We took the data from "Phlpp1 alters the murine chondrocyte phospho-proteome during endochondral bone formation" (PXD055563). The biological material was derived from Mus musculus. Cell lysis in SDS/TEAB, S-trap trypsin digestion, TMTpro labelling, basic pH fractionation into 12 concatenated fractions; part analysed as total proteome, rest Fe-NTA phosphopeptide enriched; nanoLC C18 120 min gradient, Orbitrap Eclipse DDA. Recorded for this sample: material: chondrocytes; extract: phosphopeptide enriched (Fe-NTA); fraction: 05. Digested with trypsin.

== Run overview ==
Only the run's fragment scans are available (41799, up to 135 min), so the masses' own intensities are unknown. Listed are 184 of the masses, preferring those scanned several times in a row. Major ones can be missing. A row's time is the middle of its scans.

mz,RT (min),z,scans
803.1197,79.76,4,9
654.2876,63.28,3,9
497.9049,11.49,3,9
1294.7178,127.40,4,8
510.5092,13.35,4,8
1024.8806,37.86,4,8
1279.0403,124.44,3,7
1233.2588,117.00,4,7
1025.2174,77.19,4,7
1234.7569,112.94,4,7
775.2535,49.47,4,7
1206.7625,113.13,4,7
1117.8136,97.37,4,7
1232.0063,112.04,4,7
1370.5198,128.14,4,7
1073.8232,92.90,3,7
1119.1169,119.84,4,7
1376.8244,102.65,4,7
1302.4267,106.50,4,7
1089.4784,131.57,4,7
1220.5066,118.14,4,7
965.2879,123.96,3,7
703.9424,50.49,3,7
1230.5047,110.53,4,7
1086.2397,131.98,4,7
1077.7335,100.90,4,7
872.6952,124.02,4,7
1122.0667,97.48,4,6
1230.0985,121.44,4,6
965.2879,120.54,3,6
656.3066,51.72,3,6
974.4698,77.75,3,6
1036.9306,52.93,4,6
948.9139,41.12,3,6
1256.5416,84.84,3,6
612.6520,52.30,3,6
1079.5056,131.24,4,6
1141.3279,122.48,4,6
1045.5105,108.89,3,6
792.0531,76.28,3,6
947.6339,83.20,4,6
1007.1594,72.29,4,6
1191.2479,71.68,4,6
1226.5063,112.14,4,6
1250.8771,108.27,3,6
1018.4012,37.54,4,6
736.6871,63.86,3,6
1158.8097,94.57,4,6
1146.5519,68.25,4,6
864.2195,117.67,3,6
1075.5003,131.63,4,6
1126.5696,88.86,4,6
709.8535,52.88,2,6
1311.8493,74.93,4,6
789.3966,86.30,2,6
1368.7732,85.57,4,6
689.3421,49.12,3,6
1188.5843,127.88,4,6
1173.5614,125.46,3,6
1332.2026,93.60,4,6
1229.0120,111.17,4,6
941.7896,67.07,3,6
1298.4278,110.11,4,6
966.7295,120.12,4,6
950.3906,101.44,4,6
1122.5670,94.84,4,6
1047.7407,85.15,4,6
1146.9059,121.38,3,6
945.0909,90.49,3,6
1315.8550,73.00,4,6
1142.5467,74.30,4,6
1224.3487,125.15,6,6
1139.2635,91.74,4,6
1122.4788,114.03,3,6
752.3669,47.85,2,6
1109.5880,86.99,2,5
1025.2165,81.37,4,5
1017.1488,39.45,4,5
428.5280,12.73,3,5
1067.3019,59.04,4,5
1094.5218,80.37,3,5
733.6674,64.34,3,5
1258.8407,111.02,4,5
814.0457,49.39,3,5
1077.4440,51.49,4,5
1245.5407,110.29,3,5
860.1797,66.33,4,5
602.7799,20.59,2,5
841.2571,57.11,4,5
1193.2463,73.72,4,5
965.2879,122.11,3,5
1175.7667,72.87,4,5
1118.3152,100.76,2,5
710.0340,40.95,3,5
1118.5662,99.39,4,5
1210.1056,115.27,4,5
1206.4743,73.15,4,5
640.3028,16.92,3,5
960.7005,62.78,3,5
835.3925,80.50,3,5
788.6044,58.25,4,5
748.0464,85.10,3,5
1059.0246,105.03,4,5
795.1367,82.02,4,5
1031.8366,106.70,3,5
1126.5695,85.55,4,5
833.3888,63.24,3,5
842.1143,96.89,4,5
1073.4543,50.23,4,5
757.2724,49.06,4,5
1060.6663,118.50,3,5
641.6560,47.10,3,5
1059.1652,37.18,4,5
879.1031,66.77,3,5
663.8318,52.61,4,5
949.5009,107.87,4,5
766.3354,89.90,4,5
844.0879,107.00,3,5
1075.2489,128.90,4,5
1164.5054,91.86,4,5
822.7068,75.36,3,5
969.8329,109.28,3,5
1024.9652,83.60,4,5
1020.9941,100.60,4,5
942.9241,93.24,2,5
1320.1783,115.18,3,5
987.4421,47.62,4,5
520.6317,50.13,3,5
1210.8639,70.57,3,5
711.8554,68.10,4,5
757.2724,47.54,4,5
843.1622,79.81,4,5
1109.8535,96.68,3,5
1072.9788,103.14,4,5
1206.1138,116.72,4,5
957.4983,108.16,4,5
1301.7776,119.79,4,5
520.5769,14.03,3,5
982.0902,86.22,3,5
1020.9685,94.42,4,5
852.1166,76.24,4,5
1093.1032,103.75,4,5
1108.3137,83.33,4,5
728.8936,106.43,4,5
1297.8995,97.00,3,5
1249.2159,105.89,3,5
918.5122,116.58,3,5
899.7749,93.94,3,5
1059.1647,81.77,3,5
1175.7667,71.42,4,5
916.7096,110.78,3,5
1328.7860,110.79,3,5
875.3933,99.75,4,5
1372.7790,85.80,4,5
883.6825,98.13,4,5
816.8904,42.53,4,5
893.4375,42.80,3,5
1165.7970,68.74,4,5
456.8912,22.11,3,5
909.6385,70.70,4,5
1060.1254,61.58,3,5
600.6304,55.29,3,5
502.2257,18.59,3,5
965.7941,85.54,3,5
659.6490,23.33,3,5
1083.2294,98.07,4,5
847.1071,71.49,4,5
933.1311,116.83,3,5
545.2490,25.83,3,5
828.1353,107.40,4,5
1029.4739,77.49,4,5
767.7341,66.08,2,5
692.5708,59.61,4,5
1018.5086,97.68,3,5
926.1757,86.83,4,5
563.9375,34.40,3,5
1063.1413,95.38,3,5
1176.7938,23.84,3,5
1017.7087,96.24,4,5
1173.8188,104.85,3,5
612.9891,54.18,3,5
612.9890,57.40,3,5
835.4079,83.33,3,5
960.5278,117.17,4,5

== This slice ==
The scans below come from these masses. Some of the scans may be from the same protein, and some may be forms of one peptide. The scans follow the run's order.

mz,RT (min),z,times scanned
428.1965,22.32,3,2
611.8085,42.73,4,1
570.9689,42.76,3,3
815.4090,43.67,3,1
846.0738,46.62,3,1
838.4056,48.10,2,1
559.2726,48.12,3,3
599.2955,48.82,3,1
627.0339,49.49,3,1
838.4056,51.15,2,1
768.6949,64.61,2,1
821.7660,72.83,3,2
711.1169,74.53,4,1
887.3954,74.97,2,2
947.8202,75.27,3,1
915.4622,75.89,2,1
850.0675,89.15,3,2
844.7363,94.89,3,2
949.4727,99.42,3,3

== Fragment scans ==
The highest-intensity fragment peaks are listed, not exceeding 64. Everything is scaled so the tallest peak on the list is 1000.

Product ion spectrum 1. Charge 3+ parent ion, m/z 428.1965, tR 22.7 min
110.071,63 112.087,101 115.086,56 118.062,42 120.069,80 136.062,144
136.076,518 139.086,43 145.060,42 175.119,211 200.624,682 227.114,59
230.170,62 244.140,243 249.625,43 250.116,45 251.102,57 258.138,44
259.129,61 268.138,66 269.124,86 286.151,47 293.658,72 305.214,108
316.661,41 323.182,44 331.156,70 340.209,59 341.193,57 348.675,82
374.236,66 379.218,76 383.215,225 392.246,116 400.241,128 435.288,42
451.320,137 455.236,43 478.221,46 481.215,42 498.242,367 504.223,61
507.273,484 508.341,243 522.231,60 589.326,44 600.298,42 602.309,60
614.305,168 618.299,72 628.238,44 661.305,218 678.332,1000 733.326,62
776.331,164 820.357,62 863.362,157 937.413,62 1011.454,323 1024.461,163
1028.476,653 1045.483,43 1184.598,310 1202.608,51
Sequence: (tmtpro)-SDYDRS(ph)R (confidence 99%)
Identified fragments: 678.332: y5-H3PO4 | 200.624: y3-H3PO4(2+) | 136.076: Imm-Y | 507.273: b2 | 244.140: y2-H3PO4 | 175.119: y1 | 400.241: y3-H3PO4 | 392.246: b1 | 305.214: intact tag | 112.087: Imm-R-NH3 | 258.138: y4-H3PO4(2+)

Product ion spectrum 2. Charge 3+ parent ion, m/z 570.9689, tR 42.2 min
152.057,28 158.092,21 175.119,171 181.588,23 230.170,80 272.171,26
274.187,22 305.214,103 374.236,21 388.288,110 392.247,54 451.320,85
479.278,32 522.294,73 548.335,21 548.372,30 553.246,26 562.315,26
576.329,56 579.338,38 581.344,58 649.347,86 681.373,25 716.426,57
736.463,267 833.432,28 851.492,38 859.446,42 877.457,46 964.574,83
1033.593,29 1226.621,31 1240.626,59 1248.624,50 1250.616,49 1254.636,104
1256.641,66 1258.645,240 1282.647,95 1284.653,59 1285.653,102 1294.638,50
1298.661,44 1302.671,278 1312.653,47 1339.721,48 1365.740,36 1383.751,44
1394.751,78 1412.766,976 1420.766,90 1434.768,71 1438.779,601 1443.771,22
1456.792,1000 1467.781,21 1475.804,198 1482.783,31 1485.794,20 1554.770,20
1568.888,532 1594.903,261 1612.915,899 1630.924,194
Sequence: (tmtpro)-SSTS(ph)IDK(tmtpro)ER (confidence 60%); alternatively (tmtpro)-SST(ph)SIDK(tmtpro)ER (confidence 35%)
The site of the modification is ambiguous.
Identified fragments, taking the likeliest candidate: 736.463: y3 | 175.119: y1 | 305.214: intact tag | 649.347: b4-H3PO4 | 964.574: y5 | 392.247: b1 | 877.457: b6-H3PO4 | 851.492: y4 | 479.278: b2 | 1033.593: y6-H3PO4 | 562.315: b3-H2O | 158.092: y1-NH3

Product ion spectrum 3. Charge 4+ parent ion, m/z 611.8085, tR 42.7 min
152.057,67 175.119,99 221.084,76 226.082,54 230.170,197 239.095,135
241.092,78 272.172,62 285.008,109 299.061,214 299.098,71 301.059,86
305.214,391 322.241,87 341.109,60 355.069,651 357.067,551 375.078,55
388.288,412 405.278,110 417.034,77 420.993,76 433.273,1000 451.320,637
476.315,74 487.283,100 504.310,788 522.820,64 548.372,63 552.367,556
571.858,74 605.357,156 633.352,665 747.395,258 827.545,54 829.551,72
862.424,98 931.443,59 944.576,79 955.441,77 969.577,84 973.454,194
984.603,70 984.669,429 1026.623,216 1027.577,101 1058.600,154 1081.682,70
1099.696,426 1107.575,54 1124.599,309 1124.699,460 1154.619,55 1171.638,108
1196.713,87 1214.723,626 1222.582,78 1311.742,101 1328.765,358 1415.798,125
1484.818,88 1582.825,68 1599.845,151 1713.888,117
Sequence: (tmtpro)-QAENDS(ph)SNDDK(tmtpro)TK(tmtpro) (confidence 85%); alternatively (tmtpro)-QAENDSS(ph)NDDK(tmtpro)TK(tmtpro) (confidence 15%)
The site of the modification is ambiguous.
Identified fragments, taking the likeliest candidate: 433.273: b1 | 504.310: b2 | 633.352: b3 | 451.320: y1 | 1214.723: y5 | 552.367: y2 | 984.669: y3 | 1099.696: y4 | 305.214: intact tag | 1328.765: y6 | 747.395: b4 | 605.357: a3 | 1599.845: y9-H3PO4 | 1415.798: y7 | 1713.888: y10-H3PO4 | 405.278: a1 | 1311.742: y6-NH3 | 487.283: b2-NH3 | 862.424: b5 | 1484.818: y8-H3PO4 | 1196.713: y5-H2O | 476.315: a2 | 1081.682: y4-H2O | 931.443: b6-H3PO4

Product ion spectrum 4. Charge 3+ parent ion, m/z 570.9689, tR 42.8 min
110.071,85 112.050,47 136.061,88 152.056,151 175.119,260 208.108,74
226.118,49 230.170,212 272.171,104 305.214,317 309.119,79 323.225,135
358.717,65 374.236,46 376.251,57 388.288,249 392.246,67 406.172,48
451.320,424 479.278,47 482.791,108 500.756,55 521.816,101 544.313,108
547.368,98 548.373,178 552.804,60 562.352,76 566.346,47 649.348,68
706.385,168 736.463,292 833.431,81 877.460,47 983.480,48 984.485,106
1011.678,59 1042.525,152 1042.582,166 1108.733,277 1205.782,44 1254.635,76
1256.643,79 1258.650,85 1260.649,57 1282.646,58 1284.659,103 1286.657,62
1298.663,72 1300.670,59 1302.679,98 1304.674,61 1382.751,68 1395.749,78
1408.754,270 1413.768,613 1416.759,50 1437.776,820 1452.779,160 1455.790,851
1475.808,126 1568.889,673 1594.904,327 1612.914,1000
Sequence: (tmtpro)-SST(ph)SIDK(tmtpro)ER (confidence 45%); alternatively (tmtpro)-SSTS(ph)IDK(tmtpro)ER (confidence 45%)
The site of the modification is ambiguous.
Identified fragments, taking the likeliest candidate: 305.214: intact tag | 736.463: y3 | 175.119: y1 | 482.791: y5(2+) | 649.348: b4-H3PO4 | 392.246: b1 | 877.460: b6-H3PO4 | 479.278: b2

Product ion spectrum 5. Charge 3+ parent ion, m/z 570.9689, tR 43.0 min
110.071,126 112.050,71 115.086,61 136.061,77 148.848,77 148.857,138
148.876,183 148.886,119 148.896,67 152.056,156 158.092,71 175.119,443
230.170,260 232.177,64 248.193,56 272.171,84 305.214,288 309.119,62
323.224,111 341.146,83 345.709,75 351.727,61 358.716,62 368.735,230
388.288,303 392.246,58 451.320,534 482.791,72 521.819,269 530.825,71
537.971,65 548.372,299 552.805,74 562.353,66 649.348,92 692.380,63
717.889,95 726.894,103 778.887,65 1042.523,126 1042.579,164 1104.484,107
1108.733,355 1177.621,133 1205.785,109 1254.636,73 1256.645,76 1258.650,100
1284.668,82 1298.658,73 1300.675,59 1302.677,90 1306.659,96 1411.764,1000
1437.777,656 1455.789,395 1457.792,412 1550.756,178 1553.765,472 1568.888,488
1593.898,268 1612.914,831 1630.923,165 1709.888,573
Sequence: (tmtpro)-SS(ph)TSIDK(tmtpro)ER (confidence 50%); alternatively (tmtpro)-SST(ph)SIDK(tmtpro)ER (confidence 20%); alternatively (tmtpro)-SSTS(ph)IDK(tmtpro)ER (confidence 15%)
The site of the modification is ambiguous.
Identified fragments, taking the likeliest candidate: 175.119: y1 | 305.214: intact tag | 368.735: y3(2+) | 649.348: b4-H3PO4 | 482.791: y5(2+) | 158.092: y1-NH3 | 392.246: b1

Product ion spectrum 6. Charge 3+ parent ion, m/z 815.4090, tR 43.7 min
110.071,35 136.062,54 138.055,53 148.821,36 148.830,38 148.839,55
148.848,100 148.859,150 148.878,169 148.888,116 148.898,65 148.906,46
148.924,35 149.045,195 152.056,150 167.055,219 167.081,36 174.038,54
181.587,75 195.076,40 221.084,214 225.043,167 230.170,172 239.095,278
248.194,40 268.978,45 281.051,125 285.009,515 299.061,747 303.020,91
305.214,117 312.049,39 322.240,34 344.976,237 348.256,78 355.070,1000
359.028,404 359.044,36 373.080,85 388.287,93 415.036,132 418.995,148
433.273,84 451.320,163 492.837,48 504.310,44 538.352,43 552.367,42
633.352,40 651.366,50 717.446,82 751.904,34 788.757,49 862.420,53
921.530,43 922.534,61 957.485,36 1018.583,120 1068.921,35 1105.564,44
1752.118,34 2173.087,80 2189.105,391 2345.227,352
The same neutral mass as scan 3, in a different charge state. Recurring here: that scan's b1, b2, b3, b5, y1 and y2.
Sequence: (tmtpro)-QAENDS(ph)SNDDK(tmtpro)TK(tmtpro) (confidence 60%); alternatively (tmtpro)-QAENDSS(ph)NDDK(tmtpro)TK(tmtpro) (confidence 25%)
The site of the modification is ambiguous.
Identified fragments, taking the likeliest candidate: 451.320: y1 | 305.214: intact tag | 433.273: b1 | 862.420: b5 | 492.837: y3(2+) | 504.310: b2 | 552.367: y2 | 633.352: b3 | 957.485: y12-H3PO4(2+)

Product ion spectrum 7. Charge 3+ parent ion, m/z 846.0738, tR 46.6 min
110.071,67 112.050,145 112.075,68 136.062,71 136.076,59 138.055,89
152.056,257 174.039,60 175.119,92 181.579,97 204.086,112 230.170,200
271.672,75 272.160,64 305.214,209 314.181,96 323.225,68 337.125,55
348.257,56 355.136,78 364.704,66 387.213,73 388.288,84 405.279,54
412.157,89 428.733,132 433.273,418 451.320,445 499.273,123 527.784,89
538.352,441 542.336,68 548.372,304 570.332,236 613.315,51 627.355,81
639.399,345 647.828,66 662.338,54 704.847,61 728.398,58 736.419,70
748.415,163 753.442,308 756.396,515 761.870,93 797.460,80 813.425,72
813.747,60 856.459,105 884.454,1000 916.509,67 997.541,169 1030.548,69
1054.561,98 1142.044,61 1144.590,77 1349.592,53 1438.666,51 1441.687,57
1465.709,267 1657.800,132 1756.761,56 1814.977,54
Sequence: (tmtpro)-QHGEQLGGGGS(ph)GGGGYNTSK(tmtpro) (confidence 99%)
Identified fragments: 884.454: b5 | 756.396: b4 | 451.320: y1 | 538.352: y2 | 433.273: b1 | 639.399: y3 | 753.442: y4 | 1465.709: b14-H3PO4 | 570.332: b2 | 305.214: intact tag | 997.541: b6 | 499.273: b6(2+) | 856.459: a5 | 1054.561: b7 | 314.181: b3(2+) | 761.870: b15-H3PO4(2+) | 527.784: b7(2+) | 627.355: b3 | 1144.590: y9 | 736.419: y4-NH3 | 1030.548: y7 | 542.336: a2 | 110.071: Imm-H | 916.509: y5 | 647.828: b11-H3PO4(2+) | 704.847: b13-H3PO4(2+) | 136.076: Imm-Y | 728.398: a4 | 1441.687: y14-H3PO4 | 405.279: a1 | 613.315: b10(2+)

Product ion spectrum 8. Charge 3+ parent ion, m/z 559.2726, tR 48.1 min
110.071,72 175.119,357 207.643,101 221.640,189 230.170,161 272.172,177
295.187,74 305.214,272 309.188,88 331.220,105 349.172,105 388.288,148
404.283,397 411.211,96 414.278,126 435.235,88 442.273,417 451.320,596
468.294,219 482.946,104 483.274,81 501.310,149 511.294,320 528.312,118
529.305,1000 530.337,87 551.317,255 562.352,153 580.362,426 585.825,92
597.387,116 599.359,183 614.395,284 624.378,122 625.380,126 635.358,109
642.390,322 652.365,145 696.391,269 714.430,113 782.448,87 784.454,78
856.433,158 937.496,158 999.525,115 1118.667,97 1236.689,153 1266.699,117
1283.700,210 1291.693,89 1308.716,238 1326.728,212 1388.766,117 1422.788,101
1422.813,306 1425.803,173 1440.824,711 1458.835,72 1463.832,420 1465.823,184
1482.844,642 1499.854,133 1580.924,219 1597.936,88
Sequence: (tmtpro)-VM(ox)TASGSSS(ph)PVPR (confidence 45%); alternatively (tmtpro)-VM(ox)TASGS(ph)SSPVPR (confidence 15%); alternatively (tmtpro)-VM(ox)TASGSS(ph)SPVPR (confidence 15%); alternatively (tmtpro)-VM(ox)TAS(ph)GSSSPVPR (confidence 10%)
The site of the modification is ambiguous.
Identified fragments, taking the likeliest candidate: 404.283: b1 | 175.119: y1 | 305.214: intact tag | 551.317: b2 | 468.294: y4 | 272.172: y2 | 652.365: b3

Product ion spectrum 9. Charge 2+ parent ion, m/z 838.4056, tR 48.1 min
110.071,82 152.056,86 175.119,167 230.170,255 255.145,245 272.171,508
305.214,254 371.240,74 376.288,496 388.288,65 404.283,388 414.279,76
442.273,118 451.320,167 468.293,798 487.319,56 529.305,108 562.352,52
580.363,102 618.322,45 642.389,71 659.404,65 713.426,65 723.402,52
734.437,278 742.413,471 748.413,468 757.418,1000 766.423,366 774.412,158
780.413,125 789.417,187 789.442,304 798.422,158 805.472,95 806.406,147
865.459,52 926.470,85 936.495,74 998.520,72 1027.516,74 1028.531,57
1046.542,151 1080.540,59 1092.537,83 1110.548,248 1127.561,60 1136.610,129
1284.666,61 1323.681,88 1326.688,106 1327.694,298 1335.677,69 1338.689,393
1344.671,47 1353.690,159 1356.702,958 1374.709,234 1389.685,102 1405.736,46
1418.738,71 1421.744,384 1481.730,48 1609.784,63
Sequence: (tmtpro)-VM(ox)TASGSSS(ph)PVPR (confidence 55%); alternatively (tmtpro)-VM(ox)TAS(ph)GSSSPVPR (confidence 25%); alternatively (tmtpro)-VM(ox)TASGS(ph)SSPVPR (confidence 10%); alternatively (tmtpro)-VM(ox)TASGSS(ph)SPVPR (confidence 10%)
The site of the modification is ambiguous.
Identified fragments, taking the likeliest candidate: 468.293: y4 | 272.171: y2 | 376.288: a1 | 404.283: b1 | 305.214: intact tag | 1110.548: b9-H3PO4 | 255.145: y2-NH3 | 789.417: precursor-H3PO4(2+) | 175.119: y1 | 806.406: precursor-CH4SO(2+) | 926.470: y10-H3PO4 | 371.240: y3 | 1027.516: y11-H3PO4 | 659.404: b4-CH4SO | 487.319: b2-CH4SO | 723.402: b4

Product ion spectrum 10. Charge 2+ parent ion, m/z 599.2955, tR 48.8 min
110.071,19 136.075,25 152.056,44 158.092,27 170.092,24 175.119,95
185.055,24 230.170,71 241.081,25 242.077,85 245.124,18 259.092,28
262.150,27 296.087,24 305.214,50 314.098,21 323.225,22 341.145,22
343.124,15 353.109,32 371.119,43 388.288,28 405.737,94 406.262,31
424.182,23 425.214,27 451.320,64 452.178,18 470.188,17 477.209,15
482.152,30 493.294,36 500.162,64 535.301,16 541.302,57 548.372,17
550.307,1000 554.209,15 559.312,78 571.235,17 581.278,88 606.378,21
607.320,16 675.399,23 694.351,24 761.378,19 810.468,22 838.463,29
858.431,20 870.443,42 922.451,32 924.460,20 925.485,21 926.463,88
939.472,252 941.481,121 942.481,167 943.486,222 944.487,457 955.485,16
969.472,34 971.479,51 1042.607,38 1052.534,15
Sequence: (tmtpro)-TSLS(ph)YSR (confidence 98%)
Identified fragments: 550.307: precursor-H3PO4(2+) | 175.119: y1 | 305.214: intact tag | 493.294: b2 | 406.262: b1 | 838.463: b5-H3PO4 | 262.150: y2 | 158.092: y1-NH3 | 425.214: y3 | 136.075: Imm-Y | 694.351: y6-H3PO4 | 675.399: b4-H3PO4 | 606.378: b3 | 245.124: y2-NH3 | 607.320: y5-H3PO4

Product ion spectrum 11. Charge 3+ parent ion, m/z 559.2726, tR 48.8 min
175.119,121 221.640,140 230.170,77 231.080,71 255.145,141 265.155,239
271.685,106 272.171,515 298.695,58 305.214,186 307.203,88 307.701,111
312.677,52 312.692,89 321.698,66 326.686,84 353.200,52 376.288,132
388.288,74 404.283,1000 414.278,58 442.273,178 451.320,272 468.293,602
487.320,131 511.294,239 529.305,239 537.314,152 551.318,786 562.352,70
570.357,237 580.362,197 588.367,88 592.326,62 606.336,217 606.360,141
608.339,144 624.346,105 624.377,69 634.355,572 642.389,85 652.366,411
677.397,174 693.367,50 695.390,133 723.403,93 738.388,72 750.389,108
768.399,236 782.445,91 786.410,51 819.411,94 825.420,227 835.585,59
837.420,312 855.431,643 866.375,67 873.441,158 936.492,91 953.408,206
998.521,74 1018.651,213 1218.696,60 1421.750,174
Sequence: (tmtpro)-VM(ox)TASGSSS(ph)PVPR (confidence 95%)
Identified fragments: 404.283: b1 | 551.318: b2 | 855.431: y9-H3PO4 | 468.293: y4 | 634.355: b3-H2O | 272.171: y2 | 652.366: b3 | 768.399: y8-H3PO4 | 953.408: y9 | 305.214: intact tag | 537.314: y5-H3PO4 | 255.145: y2-NH3 | 376.288: a1 | 487.320: b2-CH4SO | 175.119: y1 | 624.346: y6-H3PO4 | 723.403: b4 | 588.367: b3-CH4SO | 624.377: a3 | 866.375: y8 | 312.677: y6-H3PO4(2+)

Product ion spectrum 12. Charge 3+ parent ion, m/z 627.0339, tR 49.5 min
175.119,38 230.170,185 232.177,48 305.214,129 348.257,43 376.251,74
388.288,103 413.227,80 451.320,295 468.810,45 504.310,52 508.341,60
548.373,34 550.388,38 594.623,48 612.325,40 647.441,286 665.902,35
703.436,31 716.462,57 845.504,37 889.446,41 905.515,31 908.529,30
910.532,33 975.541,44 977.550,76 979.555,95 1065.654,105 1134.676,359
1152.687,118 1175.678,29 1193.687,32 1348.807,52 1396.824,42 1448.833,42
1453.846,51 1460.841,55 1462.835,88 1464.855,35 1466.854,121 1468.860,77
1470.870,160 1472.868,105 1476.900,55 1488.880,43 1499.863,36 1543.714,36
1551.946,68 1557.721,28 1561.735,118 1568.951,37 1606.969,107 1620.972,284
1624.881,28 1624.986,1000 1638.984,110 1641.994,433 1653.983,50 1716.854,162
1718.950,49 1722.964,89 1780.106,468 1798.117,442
Sequence: (tmtpro)-AQK(tmtpro)ES(ph)PVK(tmtpro) (confidence 99%)
Identified fragments: 1134.676: b5-H3PO4 | 451.320: y1 | 647.441: y3 | 305.214: intact tag | 1065.654: b4 | 376.251: b1 | 716.462: y4-H3PO4 | 504.310: b2 | 468.810: b3(2+) | 348.257: a1 | 550.388: y2 | 845.504: y5-H3PO4 | 665.902: b7-H3PO4(2+) | 703.436: y7-H3PO4(2+)

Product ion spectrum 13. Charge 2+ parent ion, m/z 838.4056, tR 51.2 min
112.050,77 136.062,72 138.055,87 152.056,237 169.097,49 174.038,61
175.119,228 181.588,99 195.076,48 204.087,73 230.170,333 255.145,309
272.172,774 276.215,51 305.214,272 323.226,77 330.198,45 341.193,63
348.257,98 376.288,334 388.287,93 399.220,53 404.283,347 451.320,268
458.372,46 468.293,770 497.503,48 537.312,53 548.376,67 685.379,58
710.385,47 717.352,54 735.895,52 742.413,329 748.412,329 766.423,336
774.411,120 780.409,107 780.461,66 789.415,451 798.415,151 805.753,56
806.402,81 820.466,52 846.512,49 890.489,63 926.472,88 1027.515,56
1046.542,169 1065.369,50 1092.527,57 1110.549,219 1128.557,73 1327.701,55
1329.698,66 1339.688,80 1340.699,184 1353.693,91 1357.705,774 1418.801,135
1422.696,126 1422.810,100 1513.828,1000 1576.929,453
The same neutral mass as scan 11, at another charge, but 2 min later. Shared peaks include that scan's b1, y1, y2 and y4.
Sequence: (tmtpro)-VM(ox)TASGSSS(ph)PVPR (confidence 85%); alternatively (tmtpro)-VM(ox)TAS(ph)GSSSPVPR (confidence 5%)
The site of the modification is ambiguous.
Identified fragments, taking the likeliest candidate: 272.172: y2 | 468.293: y4 | 789.415: precursor-H3PO4(2+) | 404.283: b1 | 376.288: a1 | 255.145: y2-NH3 | 305.214: intact tag | 175.119: y1 | 1110.549: b9-H3PO4 | 926.472: y10-H3PO4 | 806.402: precursor-CH4SO(2+) | 890.489: b7-CH4SO | 1027.515: y11-H3PO4 | 537.312: y5-H3PO4

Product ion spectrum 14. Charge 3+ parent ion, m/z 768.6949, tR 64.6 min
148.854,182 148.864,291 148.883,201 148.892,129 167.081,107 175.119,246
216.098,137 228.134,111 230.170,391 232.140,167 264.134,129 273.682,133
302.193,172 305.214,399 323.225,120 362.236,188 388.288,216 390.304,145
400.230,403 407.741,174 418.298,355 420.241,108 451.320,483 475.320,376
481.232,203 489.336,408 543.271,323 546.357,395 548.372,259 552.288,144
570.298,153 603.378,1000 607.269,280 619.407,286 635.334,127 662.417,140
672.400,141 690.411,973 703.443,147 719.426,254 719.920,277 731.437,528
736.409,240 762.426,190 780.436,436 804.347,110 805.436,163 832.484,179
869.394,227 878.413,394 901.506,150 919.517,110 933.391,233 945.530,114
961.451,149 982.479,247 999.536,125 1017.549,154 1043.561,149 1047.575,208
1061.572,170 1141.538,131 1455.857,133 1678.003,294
Sequence: (tmtpro)-GIQSPGTSQIEQS(ph)PMM(ox)GR (confidence 55%); alternatively (tmtpro)-GIQSPGTSQIEQS(ph)PM(ox)MGR (confidence 40%)
The site of the modification is ambiguous.
Identified fragments, taking the likeliest candidate: 603.378: b3 | 690.411: b4 | 305.214: intact tag | 475.320: b2 | 543.271: y5-CH4SO | 607.269: y5 | 175.119: y1 | 933.391: y8-H3PO4 | 362.236: b1 | 232.140: y2 | 672.400: b4-H2O | 662.417: a4 | 945.530: b7 | 804.347: y7-H3PO4

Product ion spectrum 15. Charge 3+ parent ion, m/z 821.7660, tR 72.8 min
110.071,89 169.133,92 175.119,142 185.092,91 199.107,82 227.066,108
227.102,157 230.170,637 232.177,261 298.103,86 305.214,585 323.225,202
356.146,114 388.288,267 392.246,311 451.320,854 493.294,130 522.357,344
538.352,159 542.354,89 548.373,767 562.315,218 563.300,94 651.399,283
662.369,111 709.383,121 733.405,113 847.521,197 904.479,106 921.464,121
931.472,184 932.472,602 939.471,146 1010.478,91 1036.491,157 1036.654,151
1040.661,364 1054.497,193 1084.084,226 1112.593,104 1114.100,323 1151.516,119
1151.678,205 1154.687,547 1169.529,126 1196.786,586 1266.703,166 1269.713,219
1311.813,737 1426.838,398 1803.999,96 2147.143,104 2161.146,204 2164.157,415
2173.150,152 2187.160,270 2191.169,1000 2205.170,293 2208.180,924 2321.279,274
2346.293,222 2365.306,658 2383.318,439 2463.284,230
Sequence: (tmtpro)-STSFT(ph)EN(deam)DLK(tmtpro)EAK(tmtpro) (confidence 90%)
Identified fragments: 451.320: y1 | 1311.813: y6 | 1196.786: y5 | 305.214: intact tag | 1426.838: y7 | 522.357: y2 | 392.246: b1 | 651.399: y3 | 2463.284: precursor | 562.315: b3-H2O | 1054.497: b7-H3PO4 | 939.471: b6-H3PO4 | 493.294: b2 | 1169.529: b8-H3PO4 | 709.383: b4-H2O | 542.354: y4(2+)

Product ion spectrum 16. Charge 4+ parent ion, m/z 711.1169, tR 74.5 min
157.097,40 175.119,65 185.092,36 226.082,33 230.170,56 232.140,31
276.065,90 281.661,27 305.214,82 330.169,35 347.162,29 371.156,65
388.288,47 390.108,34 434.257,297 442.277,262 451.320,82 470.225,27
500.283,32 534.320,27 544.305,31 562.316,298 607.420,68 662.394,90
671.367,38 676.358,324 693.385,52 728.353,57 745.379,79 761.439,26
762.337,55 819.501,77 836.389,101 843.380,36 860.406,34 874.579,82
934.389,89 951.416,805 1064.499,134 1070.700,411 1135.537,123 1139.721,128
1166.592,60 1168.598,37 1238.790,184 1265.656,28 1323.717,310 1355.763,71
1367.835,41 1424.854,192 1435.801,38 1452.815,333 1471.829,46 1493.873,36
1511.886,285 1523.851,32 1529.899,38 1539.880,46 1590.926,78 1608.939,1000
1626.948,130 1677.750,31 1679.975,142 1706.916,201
Sequence: (tmtpro)-EQNC(cam)DLAPSGEVS(ph)PVK(tmtpro)PLGR (confidence 99%)
Identified fragments: 1608.939: y13-H3PO4 | 951.416: b5 | 1070.700: y7 | 676.358: b3 | 562.316: b2 | 434.257: b1 | 1511.886: y12-H3PO4 | 442.277: y4 | 1706.916: y13 | 1424.854: y11-H3PO4 | 1238.790: y9-H3PO4 | 1679.975: y14-H3PO4 | 1064.499: b6 | 1139.721: y8-H3PO4 | 1135.537: b7 | 836.389: b4 | 276.065: int. C(cam)D | 934.389: b5-NH3 | 874.579: y5 | 305.214: intact tag | 371.156: int. PSGE | 175.119: y1 | 1367.835: y10-H3PO4 | 157.097: int. PS-CO | 185.092: int. PS | 390.108: int. NC(cam)D | 232.140: y2 | 544.305: b2-H2O | 534.320: a2 | 470.225: int. PSGEV

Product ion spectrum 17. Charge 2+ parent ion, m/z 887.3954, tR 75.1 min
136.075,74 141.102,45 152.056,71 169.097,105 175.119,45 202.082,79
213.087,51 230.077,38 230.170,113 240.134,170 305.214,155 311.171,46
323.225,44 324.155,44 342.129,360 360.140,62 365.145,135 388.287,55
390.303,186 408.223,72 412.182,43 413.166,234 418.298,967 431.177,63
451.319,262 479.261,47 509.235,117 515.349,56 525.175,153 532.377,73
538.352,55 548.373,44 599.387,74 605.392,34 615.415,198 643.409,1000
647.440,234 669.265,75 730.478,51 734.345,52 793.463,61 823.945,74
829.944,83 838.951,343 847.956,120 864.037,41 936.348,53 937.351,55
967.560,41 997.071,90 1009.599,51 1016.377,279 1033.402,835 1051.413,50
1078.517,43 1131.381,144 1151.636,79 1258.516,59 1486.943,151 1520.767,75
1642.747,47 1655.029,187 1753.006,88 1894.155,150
Sequence: (tmtpro)-LPQPPEGQC(cam)YS(ph)N (confidence 99%)
Identified fragments: 643.409: b3 | 418.298: b1 | 1033.402: y9-H3PO4 | 615.415: a3 | 390.303: a1 | 305.214: intact tag | 525.175: y4-H3PO4 | 1131.381: y9 | 365.145: y3-H3PO4 | 509.235: int. PPEGQ | 1151.636: b8 | 202.082: y2-H3PO4 | 669.265: int. PPEGQC(cam) | 136.075: Imm-Y | 1258.516: y11-H3PO4 | 515.349: b2 | 937.351: y8-H3PO4 M+1 | 936.348: y8-H3PO4 | 324.155: int. PPE | 412.182: int. PEGQ

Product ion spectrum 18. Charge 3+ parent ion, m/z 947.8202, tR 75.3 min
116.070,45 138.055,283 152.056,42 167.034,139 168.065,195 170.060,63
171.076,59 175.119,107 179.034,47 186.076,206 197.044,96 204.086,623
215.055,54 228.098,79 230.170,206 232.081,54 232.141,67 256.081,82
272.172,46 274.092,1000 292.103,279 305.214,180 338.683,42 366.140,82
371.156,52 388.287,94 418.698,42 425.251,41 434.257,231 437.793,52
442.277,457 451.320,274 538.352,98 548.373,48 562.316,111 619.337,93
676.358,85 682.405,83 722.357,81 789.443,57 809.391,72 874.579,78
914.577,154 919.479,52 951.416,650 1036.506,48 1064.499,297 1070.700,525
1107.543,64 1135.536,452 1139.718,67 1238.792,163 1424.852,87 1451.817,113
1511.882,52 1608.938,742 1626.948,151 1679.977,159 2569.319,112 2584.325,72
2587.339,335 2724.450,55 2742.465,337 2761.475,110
The same neutral mass as scan 16, in a different charge state. The peaks in common include that scan's b5, b6, b7, y1, y2, y4, y5 and y7.
Sequence: (tmtpro)-EQNC(cam)DLAPSGEVS(ph)PVK(tmtpro)PLGR (confidence 99%)
Identified fragments: 1608.938: y13-H3PO4 | 951.416: b5 | 1070.700: y7 | 442.277: y4 | 1135.536: b7 | 1064.499: b6 | 434.257: b1 | 305.214: intact tag | 1238.792: y9-H3PO4 | 1679.977: y14-H3PO4 | 562.316: b2 | 175.119: y1 | 1424.852: y11-H3PO4 | 676.358: b3 | 874.579: y5 | 232.141: y2 | 1139.718: y8-H3PO4 | 1107.543: a7 | 1511.882: y12-H3PO4 | 371.156: int. PSGE | 437.793: y5(2+) | 1036.506: a6 | 425.251: y4-NH3

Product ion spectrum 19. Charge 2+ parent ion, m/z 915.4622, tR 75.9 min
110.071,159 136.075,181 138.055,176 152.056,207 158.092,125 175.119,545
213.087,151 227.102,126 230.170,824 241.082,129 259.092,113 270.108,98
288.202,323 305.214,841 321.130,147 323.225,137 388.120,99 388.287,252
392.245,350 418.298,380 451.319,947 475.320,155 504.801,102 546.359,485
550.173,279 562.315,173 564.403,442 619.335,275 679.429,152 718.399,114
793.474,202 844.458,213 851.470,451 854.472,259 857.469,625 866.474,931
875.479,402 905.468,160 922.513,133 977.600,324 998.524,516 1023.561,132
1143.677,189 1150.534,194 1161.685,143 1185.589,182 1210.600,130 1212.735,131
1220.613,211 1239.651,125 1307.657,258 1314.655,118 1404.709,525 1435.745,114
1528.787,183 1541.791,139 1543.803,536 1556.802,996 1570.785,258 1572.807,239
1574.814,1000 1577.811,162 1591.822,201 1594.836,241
Relative to scan 15, this peptide measures about 633.37 Da lighter. Recurring here: scan 15's b1 and y1. Shifted by that mass: scan 15's y7 to 793.474 (y4 here).
Sequence: (tmtpro)-STS(ph)FTENDLK(tmtpro) (confidence 90%); alternatively (tmtpro)-ST(ph)SFTENDLK(tmtpro) (confidence 5%)
The site of the modification is ambiguous.
Identified fragments, taking the likeliest candidate: 451.319: y1 | 866.474: precursor-H3PO4(2+) | 305.214: intact tag | 564.403: y2 | 392.245: b1 | 793.474: y4 | 562.315: b3-H3PO4 | 679.429: y3 | 922.513: y5 | 1023.561: y6 | 1239.651: y8-H3PO4

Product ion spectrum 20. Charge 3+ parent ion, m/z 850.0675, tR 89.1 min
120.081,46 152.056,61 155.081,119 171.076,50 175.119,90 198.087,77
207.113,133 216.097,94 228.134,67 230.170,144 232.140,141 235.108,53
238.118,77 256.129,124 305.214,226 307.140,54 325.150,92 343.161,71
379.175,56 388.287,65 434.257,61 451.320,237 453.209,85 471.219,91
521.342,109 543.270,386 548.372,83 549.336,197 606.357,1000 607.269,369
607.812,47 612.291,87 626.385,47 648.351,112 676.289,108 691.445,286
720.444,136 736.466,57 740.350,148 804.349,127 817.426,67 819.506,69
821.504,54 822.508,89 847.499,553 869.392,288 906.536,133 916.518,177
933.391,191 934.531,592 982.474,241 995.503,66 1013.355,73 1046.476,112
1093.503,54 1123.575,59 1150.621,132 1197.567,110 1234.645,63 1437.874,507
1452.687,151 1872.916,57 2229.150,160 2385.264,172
Sequence: (tmtpro)-PFGIQSPGTSQIEQS(ph)PMM(ox)GR (confidence 95%); alternatively (tmtpro)-PFGIQSPGTSQIEQS(ph)PM(ox)MGR (confidence 5%)
The site of the modification is ambiguous.
Identified fragments, taking the likeliest candidate: 606.357: b3 | 934.531: b6 | 847.499: b5 | 543.270: y5-CH4SO | 607.269: y5 | 305.214: intact tag | 549.336: b2 | 933.391: y8-H3PO4 | 916.518: b6-H2O | 232.140: y2 | 906.536: a6 | 804.349: y7-H3PO4 | 256.129: int. PGT | 155.081: int. PG | 1046.476: y9-H3PO4 | 521.342: a2 | 676.289: y6-H3PO4 | 216.097: int. QS | 471.219: int. PGTSQ | 175.119: y1 | 238.118: int. PGT-H2O | 198.087: int. QS-H2O | 1013.355: y8-H2O | 343.161: int. SPGT | 819.506: a5 | 379.175: y3 | 120.081: Imm-F

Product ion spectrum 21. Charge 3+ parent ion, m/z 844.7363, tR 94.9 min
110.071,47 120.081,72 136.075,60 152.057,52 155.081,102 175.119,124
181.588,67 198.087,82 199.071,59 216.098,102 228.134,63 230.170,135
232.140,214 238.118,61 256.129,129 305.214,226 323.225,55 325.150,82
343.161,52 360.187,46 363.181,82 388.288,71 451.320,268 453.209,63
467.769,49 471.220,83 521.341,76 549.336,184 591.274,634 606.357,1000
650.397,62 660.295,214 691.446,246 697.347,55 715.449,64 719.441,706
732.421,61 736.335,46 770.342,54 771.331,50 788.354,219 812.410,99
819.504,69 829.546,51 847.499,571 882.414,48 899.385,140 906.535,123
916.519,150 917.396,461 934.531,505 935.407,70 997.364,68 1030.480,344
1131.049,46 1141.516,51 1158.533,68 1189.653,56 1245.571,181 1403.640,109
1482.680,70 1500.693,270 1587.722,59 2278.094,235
Compared with scan 20, the neutral mass is about 15.99 Da lighter. Recurring here: that scan's b2, b3, b5, b6, y1 and y2. Shifted by that mass: that scan's y3 to 363.181, y5 to 591.274.
Sequence: (tmtpro)-PFGIQSPGTSQIEQS(ph)PMMGR (confidence 99%)
Identified fragments: 606.357: b3 | 719.441: b4 | 591.274: y5 | 847.499: b5 | 934.531: b6 | 917.396: y8-H3PO4 | 1030.480: y9-H3PO4 | 1500.693: y14-H3PO4 | 691.446: a4 | 305.214: intact tag | 788.354: y7-H3PO4 | 660.295: y6-H3PO4 | 232.140: y2 | 549.336: b2 | 1245.571: y11-H3PO4 | 916.519: b6-H2O | 256.129: int. PGT | 175.119: y1 | 906.535: a6 | 1403.640: y13-H3PO4 | 216.098: int. QS | 155.081: int. PG | 471.220: int. PGTSQ | 363.181: y3 | 198.087: int. QS-H2O | 521.341: a2 | 120.081: Imm-F | 819.504: a5 | 997.364: y8-H2O | 1158.533: y10-H3PO4 | 238.118: int. PGT-H2O | 1587.722: y15-H3PO4 | 1189.653: b9 | 343.161: int. SPGT

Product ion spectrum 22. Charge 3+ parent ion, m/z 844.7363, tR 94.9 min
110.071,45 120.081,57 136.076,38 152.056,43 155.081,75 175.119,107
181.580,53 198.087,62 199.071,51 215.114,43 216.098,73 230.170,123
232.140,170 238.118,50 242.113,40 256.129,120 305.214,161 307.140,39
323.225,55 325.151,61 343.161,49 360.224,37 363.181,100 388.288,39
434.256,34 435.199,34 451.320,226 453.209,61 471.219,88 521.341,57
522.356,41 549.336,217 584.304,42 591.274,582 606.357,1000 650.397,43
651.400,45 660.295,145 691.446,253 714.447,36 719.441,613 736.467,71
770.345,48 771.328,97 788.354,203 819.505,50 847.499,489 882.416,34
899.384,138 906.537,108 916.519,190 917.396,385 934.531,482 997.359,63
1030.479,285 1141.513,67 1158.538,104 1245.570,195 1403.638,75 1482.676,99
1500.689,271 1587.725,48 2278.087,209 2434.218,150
Same precursor as scan 21 and at about the same time. Recurring here: that scan's b3, b4, b5, b6, y1, y2, y3 and y5.
Sequence: (tmtpro)-PFGIQSPGTSQIEQS(ph)PMMGR (confidence 99%)
Identified fragments: 606.357: b3 | 719.441: b4 | 591.274: y5 | 847.499: b5 | 934.531: b6 | 917.396: y8-H3PO4 | 1030.479: y9-H3PO4 | 1500.689: y14-H3PO4 | 691.446: a4 | 549.336: b2 | 788.354: y7-H3PO4 | 1245.570: y11-H3PO4 | 916.519: b6-H2O | 232.140: y2 | 305.214: intact tag | 660.295: y6-H3PO4 | 256.129: int. PGT | 906.537: a6 | 175.119: y1 | 1158.538: y10-H3PO4 | 363.181: y3 | 471.219: int. PGTSQ | 155.081: int. PG | 1403.638: y13-H3PO4 | 216.098: int. QS | 997.359: y8-H2O | 198.087: int. QS-H2O | 120.081: Imm-F | 521.341: a2 | 819.505: a5 | 238.118: int. PGT-H2O | 343.161: int. SPGT | 1587.725: y15-H3PO4 | 215.114: y2-NH3 | 584.304: int. PGTSQI | 242.113: int. SPG

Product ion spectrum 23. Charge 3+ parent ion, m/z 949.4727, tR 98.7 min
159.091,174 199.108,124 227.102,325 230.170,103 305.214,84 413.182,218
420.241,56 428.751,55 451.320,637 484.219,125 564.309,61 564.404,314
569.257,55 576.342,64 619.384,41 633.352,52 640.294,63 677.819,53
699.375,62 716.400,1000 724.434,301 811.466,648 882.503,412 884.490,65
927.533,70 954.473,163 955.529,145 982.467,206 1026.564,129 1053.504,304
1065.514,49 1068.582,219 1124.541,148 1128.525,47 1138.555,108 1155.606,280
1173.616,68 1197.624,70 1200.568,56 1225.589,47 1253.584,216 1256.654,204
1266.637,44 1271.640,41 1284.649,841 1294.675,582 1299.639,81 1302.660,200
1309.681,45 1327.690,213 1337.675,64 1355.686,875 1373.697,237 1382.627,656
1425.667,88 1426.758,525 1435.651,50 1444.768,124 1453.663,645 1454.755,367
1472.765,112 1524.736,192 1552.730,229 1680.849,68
Sequence: (tmtpro)-DRAS(ph)PAAAEEAVPEWASC(cam)LK(tmtpro) (confidence 99%)
Identified fragments: 716.400: b4-H3PO4 | 1355.686: b11-H3PO4 | 1284.649: b10-H3PO4 | 1382.627: b10 | 811.466: y4 | 1453.663: b11 | 451.320: y1 | 1294.675: y8 | 882.503: y5 | 1454.755: b12-H3PO4 | 227.102: int. PE | 564.404: y2 | 1053.504: b7 | 724.434: y3 | 1155.606: b9-H3PO4 | 1552.730: b12 | 1068.582: y6 | 413.182: int. PEW | 1253.584: b9 | 982.467: b6 | 1524.736: a12 | 159.091: Imm-W | 954.473: a6 | 1124.541: b8 | 955.529: b7-H3PO4 | 1026.564: b8-H3PO4 | 484.219: int. PEWA | 199.108: int. PE-CO | 1425.667: a11 | 305.214: intact tag | 1197.624: y7 | 1680.849: b14-H3PO4 | 884.490: b6-H3PO4 | 576.342: b2 | 420.241: b1 | 569.257: int. PAAAEE | 1435.651: b11-H2O | 1225.589: a9 | 619.384: a3

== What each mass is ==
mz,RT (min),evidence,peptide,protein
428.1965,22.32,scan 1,(tmtpro)-SDYDRS(ph)R,Srrt
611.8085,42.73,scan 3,(tmtpro)-QAENDS(ph)SNDDK(tmtpro)TK(tmtpro) (site uncertain),Srrt
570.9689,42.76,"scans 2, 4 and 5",(tmtpro)-SSTS(ph)IDK(tmtpro)ER (site uncertain),Setd2
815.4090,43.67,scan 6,(tmtpro)-QAENDS(ph)SNDDK(tmtpro)TK(tmtpro) (site uncertain),Srrt
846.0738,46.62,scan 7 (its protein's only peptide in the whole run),(tmtpro)-QHGEQLGGGGS(ph)GGGGYNTSK(tmtpro),Pum1 (rests on one peptide)
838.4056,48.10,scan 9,(tmtpro)-VM(ox)TASGSSS(ph)PVPR (site uncertain),Synpo
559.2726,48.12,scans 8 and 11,(tmtpro)-VM(ox)TASGSSS(ph)PVPR,Synpo
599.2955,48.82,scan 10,(tmtpro)-TSLS(ph)YSR,Setd2
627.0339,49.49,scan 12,(tmtpro)-AQK(tmtpro)ES(ph)PVK(tmtpro),Setd2
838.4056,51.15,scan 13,(tmtpro)-VM(ox)TASGSSS(ph)PVPR (site uncertain),Synpo
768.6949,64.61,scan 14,(tmtpro)-GIQSPGTSQIEQS(ph)PMM(ox)GR (site uncertain),Synpo
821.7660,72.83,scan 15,(tmtpro)-STSFT(ph)EN(deam)DLK(tmtpro)EAK(tmtpro),Synpo
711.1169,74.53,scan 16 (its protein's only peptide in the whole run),(tmtpro)-EQNC(cam)DLAPSGEVS(ph)PVK(tmtpro)PLGR,Dgcr8 (rests on one peptide)
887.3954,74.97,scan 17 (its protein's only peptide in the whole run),(tmtpro)-LPQPPEGQC(cam)YS(ph)N,Ube2v1 (rests on one peptide)
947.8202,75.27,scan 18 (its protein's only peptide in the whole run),(tmtpro)-EQNC(cam)DLAPSGEVS(ph)PVK(tmtpro)PLGR,Dgcr8 (rests on one peptide)
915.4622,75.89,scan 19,(tmtpro)-STS(ph)FTENDLK(tmtpro) (site uncertain),Synpo
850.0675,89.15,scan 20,(tmtpro)-PFGIQSPGTSQIEQS(ph)PMM(ox)GR (site uncertain),Synpo
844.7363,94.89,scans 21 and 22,(tmtpro)-PFGIQSPGTSQIEQS(ph)PMMGR,Synpo
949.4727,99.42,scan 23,(tmtpro)-DRAS(ph)PAAAEEAVPEWASC(cam)LK(tmtpro),Synpo

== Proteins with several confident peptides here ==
- Scans 1, 3 and 6: 2 peptides of Serrate RNA effector molecule homolog (Srrt, Q99MR6). These scans cover residues 21-27 and 314-326 of its 875 residues.
- Scans 2, 4, 5, 10 and 12: 3 peptides of Histone-lysine N-methyltransferase SETD2 (Setd2, E9Q5F9). These scans cover residues 238-245, 342-350 and 416-422 of its 2537 residues.
- Scans 8, 9, 11, 13, 14, 15, 19, 20, 21, 22 and 23: 6 peptides of Synaptopodin (Synpo, Q8CC35). These scans cover residues 110-122, 132-144, 474-493 and 669-688 of its 929 residues.